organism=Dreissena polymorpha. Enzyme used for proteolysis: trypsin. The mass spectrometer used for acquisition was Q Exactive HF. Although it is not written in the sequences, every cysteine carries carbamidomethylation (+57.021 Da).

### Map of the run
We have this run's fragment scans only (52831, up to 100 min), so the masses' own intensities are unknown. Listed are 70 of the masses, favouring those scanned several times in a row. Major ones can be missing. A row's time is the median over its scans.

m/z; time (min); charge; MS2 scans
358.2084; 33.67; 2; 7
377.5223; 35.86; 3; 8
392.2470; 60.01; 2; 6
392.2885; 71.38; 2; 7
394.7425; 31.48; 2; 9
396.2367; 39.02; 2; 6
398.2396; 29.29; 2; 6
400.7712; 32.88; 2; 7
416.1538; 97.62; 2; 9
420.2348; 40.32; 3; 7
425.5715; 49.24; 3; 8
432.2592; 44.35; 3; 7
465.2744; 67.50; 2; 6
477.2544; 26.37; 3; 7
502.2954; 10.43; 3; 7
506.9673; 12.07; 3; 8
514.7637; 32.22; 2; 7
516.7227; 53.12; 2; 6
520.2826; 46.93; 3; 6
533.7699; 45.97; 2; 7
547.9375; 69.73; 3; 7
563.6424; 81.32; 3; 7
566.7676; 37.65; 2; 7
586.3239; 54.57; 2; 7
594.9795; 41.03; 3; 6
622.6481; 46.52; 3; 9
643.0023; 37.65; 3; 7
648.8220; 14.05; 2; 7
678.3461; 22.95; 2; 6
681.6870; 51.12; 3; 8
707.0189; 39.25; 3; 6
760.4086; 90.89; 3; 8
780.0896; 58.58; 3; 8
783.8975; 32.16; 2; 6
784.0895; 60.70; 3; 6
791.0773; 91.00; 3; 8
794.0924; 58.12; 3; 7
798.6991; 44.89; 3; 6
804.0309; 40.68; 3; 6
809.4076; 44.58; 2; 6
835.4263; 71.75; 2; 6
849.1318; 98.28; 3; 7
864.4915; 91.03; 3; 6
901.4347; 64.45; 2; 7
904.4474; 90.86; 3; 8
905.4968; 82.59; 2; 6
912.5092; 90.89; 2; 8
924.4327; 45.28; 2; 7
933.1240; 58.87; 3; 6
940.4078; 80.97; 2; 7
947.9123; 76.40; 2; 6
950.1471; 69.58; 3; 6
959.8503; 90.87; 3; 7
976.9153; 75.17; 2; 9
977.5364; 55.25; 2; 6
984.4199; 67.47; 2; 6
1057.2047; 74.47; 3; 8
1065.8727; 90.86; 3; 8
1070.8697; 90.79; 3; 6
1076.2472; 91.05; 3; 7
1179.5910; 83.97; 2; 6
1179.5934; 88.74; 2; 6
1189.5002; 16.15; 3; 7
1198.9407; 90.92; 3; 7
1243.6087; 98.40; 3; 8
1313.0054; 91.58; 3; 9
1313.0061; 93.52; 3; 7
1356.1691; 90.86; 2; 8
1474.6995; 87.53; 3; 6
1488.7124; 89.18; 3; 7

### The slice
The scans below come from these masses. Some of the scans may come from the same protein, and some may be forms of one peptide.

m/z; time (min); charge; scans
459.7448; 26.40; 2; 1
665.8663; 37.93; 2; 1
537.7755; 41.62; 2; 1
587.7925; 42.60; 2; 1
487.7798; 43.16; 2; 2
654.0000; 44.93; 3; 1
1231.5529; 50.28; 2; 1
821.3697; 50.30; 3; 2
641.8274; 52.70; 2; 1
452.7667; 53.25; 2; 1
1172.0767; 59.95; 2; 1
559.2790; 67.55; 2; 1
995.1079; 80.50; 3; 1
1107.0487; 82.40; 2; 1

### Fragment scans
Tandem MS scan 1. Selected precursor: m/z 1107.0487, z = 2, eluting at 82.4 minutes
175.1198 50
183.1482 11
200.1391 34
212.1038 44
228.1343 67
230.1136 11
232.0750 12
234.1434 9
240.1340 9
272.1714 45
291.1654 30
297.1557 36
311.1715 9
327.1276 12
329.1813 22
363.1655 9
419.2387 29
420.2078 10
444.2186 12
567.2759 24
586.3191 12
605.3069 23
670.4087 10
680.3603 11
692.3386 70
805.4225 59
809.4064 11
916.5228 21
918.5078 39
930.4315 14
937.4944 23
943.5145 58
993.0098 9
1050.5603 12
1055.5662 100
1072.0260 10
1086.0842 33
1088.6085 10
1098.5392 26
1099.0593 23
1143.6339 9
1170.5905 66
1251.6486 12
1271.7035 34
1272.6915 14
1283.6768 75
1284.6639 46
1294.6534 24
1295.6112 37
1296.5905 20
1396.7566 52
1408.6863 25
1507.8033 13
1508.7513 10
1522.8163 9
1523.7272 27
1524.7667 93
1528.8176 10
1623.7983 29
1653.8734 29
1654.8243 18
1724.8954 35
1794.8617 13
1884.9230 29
Assignment: ASAVCAEQLLDHIISGEFPR (prob. 90%)
Protein: PPM-type phosphatase domain-containing protein (DPMN_093680, A0A9D4L4B5)
Explained peaks:
175.12 y1+
212.10 b3-H2O+
230.11 b3+
232.08 internal CA
272.17 y2+
311.17 b4-H2O+
329.18 b4+
419.24 y3+
605.31 y5+
692.34 y6+
805.42 y7+
918.51 y8+
930.43 b9+
1055.57 y9+
1098.54 p-NH3++
1170.59 y10+
1283.68 y11+
1295.61 b12+
1396.76 y12+
1408.69 b13+
1507.80 y13-NH3+
1653.87 y14+
1724.90 y15+
1794.86 b17+
1884.92 y16+

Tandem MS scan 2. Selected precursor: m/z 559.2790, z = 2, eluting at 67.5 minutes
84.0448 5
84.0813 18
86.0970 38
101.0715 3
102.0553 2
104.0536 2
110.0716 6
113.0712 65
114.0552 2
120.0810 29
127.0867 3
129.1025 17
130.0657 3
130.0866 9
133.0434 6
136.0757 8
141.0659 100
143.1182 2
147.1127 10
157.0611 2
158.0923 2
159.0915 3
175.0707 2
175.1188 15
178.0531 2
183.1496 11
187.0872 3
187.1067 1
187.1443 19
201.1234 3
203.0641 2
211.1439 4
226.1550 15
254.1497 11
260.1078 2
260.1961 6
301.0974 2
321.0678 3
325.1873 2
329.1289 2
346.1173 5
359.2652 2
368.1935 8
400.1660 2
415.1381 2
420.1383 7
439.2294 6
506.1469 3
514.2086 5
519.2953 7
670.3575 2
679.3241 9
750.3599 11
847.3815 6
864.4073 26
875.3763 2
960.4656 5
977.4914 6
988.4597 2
Assignment: [+43.0058]-PINACCVLK (prob. 85%)
Protein: Superoxide dismutase [Cu-Zn] (DPMN_042836, A0A9D4CZC2)
Explained peaks:
84.08 imm(K-NH3)
86.10 imm(L/I)
113.07 a1+
129.10 y1-H2O+
130.09 y1-NH3+
133.04 imm(C(cam))
141.07 b1+
147.11 y1+
226.16 a2+
254.15 b2+
260.11 internal CV
260.20 y2+
321.07 internal CC
346.12 internal NAC
359.27 y3+
368.19 b3+
420.14 internal CCV
439.23 b4+
506.15 internal NACC
519.30 y4+
679.32 y5+
750.36 y6+
847.38 y7-NH3+
864.41 y7+
960.47 y8-NH3+
977.49 y8+

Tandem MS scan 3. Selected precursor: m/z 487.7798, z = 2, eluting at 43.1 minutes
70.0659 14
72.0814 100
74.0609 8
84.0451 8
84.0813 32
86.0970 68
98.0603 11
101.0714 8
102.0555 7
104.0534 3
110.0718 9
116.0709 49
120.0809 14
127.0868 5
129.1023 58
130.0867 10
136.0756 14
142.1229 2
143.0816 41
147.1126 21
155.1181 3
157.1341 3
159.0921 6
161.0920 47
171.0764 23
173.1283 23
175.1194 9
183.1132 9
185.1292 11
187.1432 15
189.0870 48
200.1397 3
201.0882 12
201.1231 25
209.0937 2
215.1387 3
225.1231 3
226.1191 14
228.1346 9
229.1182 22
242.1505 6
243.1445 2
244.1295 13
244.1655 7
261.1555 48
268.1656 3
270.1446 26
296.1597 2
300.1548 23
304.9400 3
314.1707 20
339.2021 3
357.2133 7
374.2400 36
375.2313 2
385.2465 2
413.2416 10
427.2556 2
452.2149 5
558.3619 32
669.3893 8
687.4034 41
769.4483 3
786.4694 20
Assignment: STVEAILNK (prob. 99%)
Protein: PPM-type phosphatase domain-containing protein (DPMN_093680, A0A9D4L4B5)
Explained peaks:
72.08 imm(V)
74.06 imm(T)
84.05 imm(E-H2O)
84.08 imm(K-NH3)
86.10 imm(L/I)
102.06 imm(E)
129.10 y1-H2O+
130.09 y1-NH3+
147.11 y1+
157.13 internal AI-CO
161.09 a2+
171.08 b2-H2O+
173.13 internal TV-CO
183.11 internal TV-H2O
185.13 internal AI
189.09 b2+
200.14 internal LN-CO
201.09 internal EA
201.12 internal TV
228.13 internal LN
229.12 internal VE
243.14 y2-H2O+
244.13 y2-NH3+
244.17 y4++
261.16 y2+
270.14 b3-H2O+
296.16 internal EAI-H2O
300.15 internal VEA
314.17 internal EAI
357.21 y3-NH3+
374.24 y3+
413.24 internal VEAI
427.26 internal EAIL
558.36 y5+
669.39 y6-H2O+
687.40 y6+
769.45 y7-NH3+
786.47 y7+

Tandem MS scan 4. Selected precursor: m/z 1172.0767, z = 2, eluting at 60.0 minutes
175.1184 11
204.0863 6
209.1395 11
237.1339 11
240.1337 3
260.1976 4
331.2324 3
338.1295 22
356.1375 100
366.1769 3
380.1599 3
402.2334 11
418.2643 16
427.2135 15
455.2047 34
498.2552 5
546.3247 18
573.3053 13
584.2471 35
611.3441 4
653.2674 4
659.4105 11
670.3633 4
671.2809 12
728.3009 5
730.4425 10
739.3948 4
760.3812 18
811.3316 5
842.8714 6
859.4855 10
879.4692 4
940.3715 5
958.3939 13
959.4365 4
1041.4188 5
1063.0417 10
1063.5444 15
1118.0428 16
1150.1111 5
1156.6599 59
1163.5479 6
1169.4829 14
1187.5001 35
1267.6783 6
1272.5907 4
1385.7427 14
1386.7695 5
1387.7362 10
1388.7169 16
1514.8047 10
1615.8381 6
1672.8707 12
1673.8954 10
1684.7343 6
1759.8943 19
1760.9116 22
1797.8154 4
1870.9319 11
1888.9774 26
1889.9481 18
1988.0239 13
Assignment: SMHVESGTETQPSIEAIQSAIK (prob. 99%)
Protein: PPM-type phosphatase domain-containing protein (DPMN_093680, A0A9D4L4B5)
Explained peaks:
209.14 internal HV-CO
237.13 internal HV
260.20 y2+
331.23 y3+
338.13 b3-H2O+
356.14 b3+
366.18 internal HVE
418.26 y4+
427.21 a4+
455.20 b4+
498.26 internal PSIEA
546.32 y5+
584.25 b5+
653.27 b6-H2O+
659.41 y6+
671.28 b6+
728.30 b7+
730.44 y7+
811.33 b8-H2O+
842.87 b16++
859.49 y8+
940.37 b9-H2O+
958.39 b9+
1041.42 b10-H2O+
1063.04 y20++
1063.54 y20++ isotope
1156.66 y11+
1163.55 p-NH3++
1169.48 b11-H2O+
1187.50 b11+
1267.68 y12-NH3+
1385.74 y13+
1514.80 y14+
1615.84 y15+
1672.87 y16+
1684.73 b16+
1759.89 y17+
1760.91 y17+ isotope
1797.82 b17+
1870.93 y18-H2O+
1888.98 y18+
1988.02 y19+

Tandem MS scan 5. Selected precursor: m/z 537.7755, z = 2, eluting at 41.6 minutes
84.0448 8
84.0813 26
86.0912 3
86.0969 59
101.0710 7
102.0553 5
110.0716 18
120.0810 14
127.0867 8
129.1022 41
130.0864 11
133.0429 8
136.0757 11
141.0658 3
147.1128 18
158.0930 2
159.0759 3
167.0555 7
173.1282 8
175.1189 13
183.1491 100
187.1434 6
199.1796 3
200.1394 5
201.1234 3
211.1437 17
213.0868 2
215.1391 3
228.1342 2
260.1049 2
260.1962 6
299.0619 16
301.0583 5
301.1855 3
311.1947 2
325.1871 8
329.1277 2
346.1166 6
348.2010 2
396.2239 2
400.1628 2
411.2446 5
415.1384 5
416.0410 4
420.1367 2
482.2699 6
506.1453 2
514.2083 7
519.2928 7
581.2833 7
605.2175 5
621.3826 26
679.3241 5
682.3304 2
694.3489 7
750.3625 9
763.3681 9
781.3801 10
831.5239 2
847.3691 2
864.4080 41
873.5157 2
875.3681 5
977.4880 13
Against scan 2, this peptide measures about 43.01 Da lighter. Shared peaks include scan 2's y1+, y2+, y4+, y5+, y6+, y7+ and y8+. Shifted by that mass: that scan's b2+ to 211.14, b3+ to 325.19, b4+ to 396.22.
Assignment: PINACCVLK (prob. 99%)
Protein: Superoxide dismutase [Cu-Zn] (DPMN_042836, A0A9D4CZC2)
Explained peaks:
84.08 imm(K-NH3)
86.10 imm(L/I)
129.10 y1-H2O+
130.09 y1-NH3+
133.04 imm(C(cam))
147.11 y1+
183.15 a2+
200.14 internal IN-CO
211.14 b2+
228.13 internal IN
260.10 internal CV
260.20 y2+
325.19 b3+
346.12 internal NAC
396.22 b4+
420.14 internal CCV
506.15 internal NACC
519.29 y4+
679.32 y5+
750.36 y6+
864.41 y7+
977.49 y8+

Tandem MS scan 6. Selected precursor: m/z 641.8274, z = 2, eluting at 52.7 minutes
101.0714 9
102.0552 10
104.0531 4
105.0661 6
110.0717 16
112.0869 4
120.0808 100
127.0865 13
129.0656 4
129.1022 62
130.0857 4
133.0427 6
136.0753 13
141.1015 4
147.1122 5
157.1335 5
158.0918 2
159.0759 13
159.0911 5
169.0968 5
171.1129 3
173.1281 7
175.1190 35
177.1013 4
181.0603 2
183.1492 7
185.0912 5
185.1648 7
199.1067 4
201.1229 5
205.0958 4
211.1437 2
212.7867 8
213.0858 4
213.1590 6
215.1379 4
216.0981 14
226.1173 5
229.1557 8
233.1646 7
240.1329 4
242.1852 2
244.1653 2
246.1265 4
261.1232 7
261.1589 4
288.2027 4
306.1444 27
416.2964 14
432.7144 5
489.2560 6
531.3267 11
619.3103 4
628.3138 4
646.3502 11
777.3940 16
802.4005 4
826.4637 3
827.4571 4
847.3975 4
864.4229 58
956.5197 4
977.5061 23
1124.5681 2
Assignment: TGFLSMDDKLR (prob. 99%)
Protein: PPM-type phosphatase domain-containing protein (DPMN_093680, A0A9D4L4B5)
Explained peaks:
104.05 imm(M)
112.09 imm(R-NH3)
120.08 imm(F)
158.09 y1-NH3+
159.08 b2+
173.13 internal LS-CO
175.12 y1+
177.10 internal GF-CO
201.12 internal LS
205.10 internal GF
233.16 internal FL-CO
242.19 internal KL
261.16 internal FL
288.20 y2+
306.14 b3+
416.30 y3+
432.71 y7++
489.26 y8++
531.33 y4+
646.35 y5+
777.39 y6+
847.40 y7-NH3+
864.42 y7+
977.51 y8+
1124.57 y9+

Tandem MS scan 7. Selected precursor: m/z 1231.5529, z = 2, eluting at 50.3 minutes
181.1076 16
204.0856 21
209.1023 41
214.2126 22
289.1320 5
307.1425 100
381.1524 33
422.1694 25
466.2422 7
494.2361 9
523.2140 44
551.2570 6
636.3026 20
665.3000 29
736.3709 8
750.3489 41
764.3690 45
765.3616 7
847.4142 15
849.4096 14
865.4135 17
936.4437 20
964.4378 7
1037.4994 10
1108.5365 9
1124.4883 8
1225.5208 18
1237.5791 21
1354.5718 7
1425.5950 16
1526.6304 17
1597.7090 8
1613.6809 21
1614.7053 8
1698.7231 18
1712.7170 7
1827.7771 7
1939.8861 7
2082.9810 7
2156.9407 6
Assignment: HAGDLGNVTATAETCDVNITDCK (prob. 99%)
Protein: Superoxide dismutase [Cu-Zn] (DPMN_042836, A0A9D4CZC2)
Explained peaks:
181.11 a2+
209.10 b2+
289.13 y2-H2O+
307.14 y2+
381.15 b4+
422.17 y3+
466.24 a5+
494.24 b5+
523.21 y4+
551.26 b6+
636.30 y5+
665.30 b7+
736.37 a8+
750.35 y6+
764.37 b8+
847.41 b9-H2O+
849.41 y7+
865.41 b9+
936.44 b10+
964.44 y8+
1037.50 b11+
1108.54 b12+
1225.52 y10+
1237.58 b13+
1354.57 y11+
1425.60 y12+
1526.63 y13+
1613.68 b16+
1698.72 y15+
1939.89 b19+

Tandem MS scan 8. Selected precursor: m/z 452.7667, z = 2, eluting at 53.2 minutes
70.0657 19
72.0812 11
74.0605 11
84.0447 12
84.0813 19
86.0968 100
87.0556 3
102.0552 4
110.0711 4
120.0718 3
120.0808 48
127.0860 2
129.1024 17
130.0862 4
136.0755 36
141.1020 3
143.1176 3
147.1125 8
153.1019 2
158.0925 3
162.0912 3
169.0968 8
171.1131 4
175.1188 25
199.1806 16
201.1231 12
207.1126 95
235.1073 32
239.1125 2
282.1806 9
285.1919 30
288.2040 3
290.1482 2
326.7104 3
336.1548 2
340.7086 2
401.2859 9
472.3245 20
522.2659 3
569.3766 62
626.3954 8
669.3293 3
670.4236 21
Assignment: SFTPALIR (prob. 99%)
Protein: Thioredoxin domain-containing protein (DPMN_100214, A0A9D4LFH3)
Explained peaks:
70.07 imm(P)
74.06 imm(T)
86.10 imm(L/I)
120.08 imm(F)
141.10 internal PA-CO
158.09 y1-NH3+
169.10 internal PA
175.12 y1+
207.11 a2+
235.11 b2+
282.18 internal PAL
285.19 y5++
288.20 y2+
326.71 y6-H2O++
336.15 b3+
401.29 y3+
472.32 y4+
569.38 y5+
670.42 y6+

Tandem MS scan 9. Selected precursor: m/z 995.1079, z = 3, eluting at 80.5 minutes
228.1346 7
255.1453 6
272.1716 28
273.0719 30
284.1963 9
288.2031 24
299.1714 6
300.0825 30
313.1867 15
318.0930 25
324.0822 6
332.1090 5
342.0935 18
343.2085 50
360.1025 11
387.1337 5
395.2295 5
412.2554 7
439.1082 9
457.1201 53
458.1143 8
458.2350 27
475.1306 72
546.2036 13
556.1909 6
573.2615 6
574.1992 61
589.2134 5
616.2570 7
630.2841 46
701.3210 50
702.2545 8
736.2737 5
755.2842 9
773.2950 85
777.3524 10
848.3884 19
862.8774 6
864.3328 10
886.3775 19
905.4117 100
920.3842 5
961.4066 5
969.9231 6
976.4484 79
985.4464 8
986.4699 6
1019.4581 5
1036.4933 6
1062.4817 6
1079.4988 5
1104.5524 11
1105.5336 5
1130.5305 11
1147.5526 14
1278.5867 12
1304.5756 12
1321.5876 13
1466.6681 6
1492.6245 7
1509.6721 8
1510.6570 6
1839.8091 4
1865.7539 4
Assignment: MADDGDVAALVVDNGSGMCKAGFAGDDAPR via the M+1 peak (prob. 80%); alternatively MADDGDVAALVVDN[+0.9840]GSGMCKAGFAGDDAPR (prob. 5%)
Protein: Uncharacterized protein (DPMN_090898, A0A9D4L125)
Explained peaks (best match):
255.15 y2-NH3+
272.17 y2+
284.20 internal ALV
343.21 y3+
458.24 y4+
573.26 y5+
630.28 y6+
701.32 y7+
848.39 y8+
905.41 y9+
976.45 y10+
1104.55 y11+

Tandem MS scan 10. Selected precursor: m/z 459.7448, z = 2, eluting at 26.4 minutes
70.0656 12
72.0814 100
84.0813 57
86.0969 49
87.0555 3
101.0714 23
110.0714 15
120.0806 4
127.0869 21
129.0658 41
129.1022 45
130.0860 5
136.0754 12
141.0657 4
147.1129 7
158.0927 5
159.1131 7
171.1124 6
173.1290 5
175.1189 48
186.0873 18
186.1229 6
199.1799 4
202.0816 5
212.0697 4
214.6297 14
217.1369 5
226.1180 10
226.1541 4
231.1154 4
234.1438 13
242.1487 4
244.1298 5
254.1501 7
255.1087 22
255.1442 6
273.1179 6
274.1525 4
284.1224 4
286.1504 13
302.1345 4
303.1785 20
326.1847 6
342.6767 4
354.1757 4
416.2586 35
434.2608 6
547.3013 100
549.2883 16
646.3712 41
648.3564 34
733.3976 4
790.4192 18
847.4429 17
Assignment: AGGSVMIQR (prob. 99%)
Protein: PPM-type phosphatase domain-containing protein (DPMN_093680, A0A9D4L4B5)
Explained peaks:
72.08 imm(V)
86.10 imm(L/I)
101.07 a2+
129.07 b2+
158.09 a3+
175.12 y1+
186.09 b3+
202.08 internal GGS
226.12 internal GSV-H2O
231.12 internal VM
242.15 internal IQ
244.13 internal GSV
255.11 b4-H2O+
273.12 b4+
274.15 y4++
286.15 y2-NH3+
303.18 y2+
354.18 b5-H2O+
416.26 y3+
547.30 y4+
646.37 y5+
733.40 y6+
790.42 y7+
847.44 y8+

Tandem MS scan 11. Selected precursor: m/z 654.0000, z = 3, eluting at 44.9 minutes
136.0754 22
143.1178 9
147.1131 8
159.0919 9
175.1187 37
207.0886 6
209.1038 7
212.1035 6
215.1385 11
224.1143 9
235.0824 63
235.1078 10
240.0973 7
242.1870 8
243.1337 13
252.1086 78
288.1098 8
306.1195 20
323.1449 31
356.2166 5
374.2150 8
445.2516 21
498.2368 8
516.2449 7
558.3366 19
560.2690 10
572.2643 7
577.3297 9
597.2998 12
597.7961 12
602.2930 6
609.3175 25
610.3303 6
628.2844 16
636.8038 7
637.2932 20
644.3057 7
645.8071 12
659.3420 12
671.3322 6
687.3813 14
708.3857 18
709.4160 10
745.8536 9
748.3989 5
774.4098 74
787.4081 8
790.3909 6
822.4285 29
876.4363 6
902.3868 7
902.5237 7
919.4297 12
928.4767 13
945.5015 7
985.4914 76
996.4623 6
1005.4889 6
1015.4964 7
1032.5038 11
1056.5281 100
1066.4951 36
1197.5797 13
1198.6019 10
Assignment: ELLLPSATEEYSKGEHR via the M+1 peak (prob. 70%)
Protein: Thioredoxin domain-containing protein (DPMN_100214, A0A9D4LFH3), if the peptide is right
Explained peaks:
136.08 imm(Y)
175.12 y1+
215.14 a2+
243.13 b2+
356.22 b3+
498.24 y4+
609.32 y5-NH3+
745.85 y13++
876.44 y7+
1005.49 y8+

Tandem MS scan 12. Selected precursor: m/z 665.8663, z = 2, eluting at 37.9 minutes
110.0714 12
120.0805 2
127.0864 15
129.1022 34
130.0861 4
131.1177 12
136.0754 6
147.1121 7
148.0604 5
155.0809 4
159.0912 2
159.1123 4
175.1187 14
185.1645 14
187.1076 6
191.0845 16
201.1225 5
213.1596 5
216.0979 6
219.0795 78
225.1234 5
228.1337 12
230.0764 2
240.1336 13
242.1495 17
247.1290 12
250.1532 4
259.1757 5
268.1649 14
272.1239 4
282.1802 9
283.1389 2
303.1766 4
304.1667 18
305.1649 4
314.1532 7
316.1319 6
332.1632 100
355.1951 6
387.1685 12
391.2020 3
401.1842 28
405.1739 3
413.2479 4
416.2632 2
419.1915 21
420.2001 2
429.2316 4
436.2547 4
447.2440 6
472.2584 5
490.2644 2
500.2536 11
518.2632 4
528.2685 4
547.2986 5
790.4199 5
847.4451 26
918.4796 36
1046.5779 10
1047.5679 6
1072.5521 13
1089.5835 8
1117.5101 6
Relative to scan 10, the neutral mass is about 412.24 Da heavier. Recurring here: scan 10's y1+, y2+, y3+, y4+, y7+ and y8+.
Assignment: IQK[+43.0058]AGGSVMIQR (prob. 90%)
Protein: PPM-type phosphatase domain-containing protein (DPMN_093680, A0A9D4L4B5)
Explained peaks:
175.12 y1+
225.12 b2-NH3+
242.15 b2+
303.18 y2+
413.25 b3+
416.26 y3+
547.30 y4+
790.42 y7+
847.45 y8+
918.48 y9+
1072.55 y10-NH3+
1089.58 y10+

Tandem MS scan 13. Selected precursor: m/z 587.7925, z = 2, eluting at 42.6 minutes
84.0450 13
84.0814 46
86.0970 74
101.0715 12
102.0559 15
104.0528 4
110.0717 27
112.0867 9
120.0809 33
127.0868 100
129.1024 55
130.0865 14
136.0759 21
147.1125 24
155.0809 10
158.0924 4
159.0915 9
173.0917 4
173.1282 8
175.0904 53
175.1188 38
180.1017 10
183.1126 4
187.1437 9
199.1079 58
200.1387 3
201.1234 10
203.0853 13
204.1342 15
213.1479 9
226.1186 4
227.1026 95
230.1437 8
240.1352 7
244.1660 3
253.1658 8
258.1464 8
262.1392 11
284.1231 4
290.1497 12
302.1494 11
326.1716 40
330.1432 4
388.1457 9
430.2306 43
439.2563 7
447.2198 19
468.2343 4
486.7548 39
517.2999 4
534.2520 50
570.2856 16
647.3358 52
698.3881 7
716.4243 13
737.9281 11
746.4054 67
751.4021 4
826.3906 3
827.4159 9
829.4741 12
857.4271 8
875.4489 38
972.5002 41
Assignment: AMPEVLSGQDK (prob. 99%)
Protein: PPM-type phosphatase domain-containing protein (DPMN_093680, A0A9D4L4B5)
Explained peaks:
84.05 imm(E-H2O)
84.08 imm(K-NH3)
86.10 imm(L/I)
101.07 imm(Q)
102.06 imm(E)
104.05 imm(M)
129.10 y1-H2O+
130.09 y1-NH3+
147.11 y1+
175.09 a2+
203.09 b2+
240.14 internal LSG-H2O
258.15 internal LSG
262.14 y2+
326.17 internal PEV
388.15 internal SGQD
439.26 internal PEVL
447.22 y4+
486.75 y9++
534.25 y5+
647.34 y6+
746.41 y7+
875.45 y8+
972.50 y9+

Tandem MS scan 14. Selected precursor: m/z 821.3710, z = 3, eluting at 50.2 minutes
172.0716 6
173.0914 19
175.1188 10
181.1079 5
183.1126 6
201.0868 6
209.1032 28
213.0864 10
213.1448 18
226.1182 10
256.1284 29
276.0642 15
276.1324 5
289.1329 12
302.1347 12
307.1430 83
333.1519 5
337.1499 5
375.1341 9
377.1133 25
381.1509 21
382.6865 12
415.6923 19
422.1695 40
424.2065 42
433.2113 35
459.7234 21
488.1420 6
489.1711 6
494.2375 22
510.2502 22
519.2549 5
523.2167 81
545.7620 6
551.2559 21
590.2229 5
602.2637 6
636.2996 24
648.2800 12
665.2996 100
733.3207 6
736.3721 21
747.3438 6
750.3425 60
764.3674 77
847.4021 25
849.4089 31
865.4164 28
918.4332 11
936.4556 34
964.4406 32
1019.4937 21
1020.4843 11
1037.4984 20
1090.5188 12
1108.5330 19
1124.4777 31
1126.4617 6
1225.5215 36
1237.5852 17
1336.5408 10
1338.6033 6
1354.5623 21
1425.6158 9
The same neutral mass as scan 7, at another charge and at about the same time. Recurring here: scan 7's y3+, y4+, y5+, y6+, y7+, y8+, y10+ and y11+.
Assignment: HAGDLGNVTATAETCDVNITDCK (prob. 99%)
Protein: Superoxide dismutase [Cu-Zn] (DPMN_042836, A0A9D4CZC2)
Explained peaks:
172.07 internal GN
173.09 internal TA
181.11 a2+
201.09 internal AE
209.10 b2+
276.06 internal CD
276.13 b6++
289.13 y2-H2O+
302.13 internal TAE
307.14 y2+
333.15 b7++
375.13 internal CDV
377.11 internal TCD
381.15 b4+
382.69 b8++
422.17 y3+
424.21 b9-H2O++
433.21 b9++
459.72 b10-H2O++
494.24 b5+
510.25 b11-H2O++
519.25 b11++
523.22 y4+
545.76 b12-H2O++
551.26 b6+
636.30 y5+
648.28 b7-NH3+
665.30 b7+
733.32 y6-NH3+
736.37 a8+
747.34 b8-NH3+
750.34 y6+
764.37 b8+
847.40 b9-H2O+
849.41 y7+
865.42 b9+
918.43 b10-H2O+
936.46 b10+
964.44 y8+
1019.49 b11-H2O+
1020.48 b11-NH3+
1037.50 b11+
1090.52 b12-H2O+
1108.53 b12+
1124.48 y9+
1225.52 y10+
1237.59 b13+
1336.54 y11-H2O+
1354.56 y11+

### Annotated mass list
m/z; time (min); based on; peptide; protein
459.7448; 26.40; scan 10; AGGSVMIQR; PPM-type phosphatase domain-containing protein (A0A9D4L4B5)
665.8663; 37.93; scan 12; IQK[+43.0058]AGGSVMIQR; PPM-type phosphatase domain-containing protein (A0A9D4L4B5)
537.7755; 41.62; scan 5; PINACCVLK; Superoxide dismutase [Cu-Zn] (A0A9D4CZC2)
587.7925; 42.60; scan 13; AMPEVLSGQDK; PPM-type phosphatase domain-containing protein (A0A9D4L4B5)
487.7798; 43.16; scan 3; STVEAILNK; PPM-type phosphatase domain-containing protein (A0A9D4L4B5)
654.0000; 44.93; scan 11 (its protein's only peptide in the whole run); ELLLPSATEEYSKGEHR via the M+1 peak (uncertain); Thioredoxin domain-containing protein (A0A9D4LFH3), if the peptide is right (rests on one peptide)
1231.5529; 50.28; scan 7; HAGDLGNVTATAETCDVNITDCK; Superoxide dismutase [Cu-Zn] (A0A9D4CZC2)
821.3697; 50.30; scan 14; HAGDLGNVTATAETCDVNITDCK; Superoxide dismutase [Cu-Zn] (A0A9D4CZC2)
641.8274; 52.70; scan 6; TGFLSMDDKLR; PPM-type phosphatase domain-containing protein (A0A9D4L4B5)
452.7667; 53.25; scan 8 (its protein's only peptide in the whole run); SFTPALIR; Thioredoxin domain-containing protein (A0A9D4LFH3) (rests on one peptide)
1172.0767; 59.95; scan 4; SMHVESGTETQPSIEAIQSAIK; PPM-type phosphatase domain-containing protein (A0A9D4L4B5)
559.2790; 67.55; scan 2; [+43.0058]-PINACCVLK; Superoxide dismutase [Cu-Zn] (A0A9D4CZC2)
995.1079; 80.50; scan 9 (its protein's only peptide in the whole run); MADDGDVAALVVDNGSGMCKAGFAGDDAPR via the M+1 peak (uncertain); Uncharacterized protein (A0A9D4L125) (rests on one peptide)
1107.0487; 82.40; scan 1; ASAVCAEQLLDHIISGEFPR; PPM-type phosphatase domain-containing protein (A0A9D4L4B5)

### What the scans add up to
- Scans 1, 3, 4, 6, 10, 12 and 13: 7 peptides of PPM-type phosphatase domain-containing protein (DPMN_093680, A0A9D4L4B5). These scans cover residues 66-129, 180-191 and 358-366 of its 394 residues.
- Scans 2, 5, 7 and 14: 2 peptides of Superoxide dismutase [Cu-Zn] (DPMN_042836, A0A9D4CZC2). These scans cover residues 2-10 and 81-103 of its 153 residues.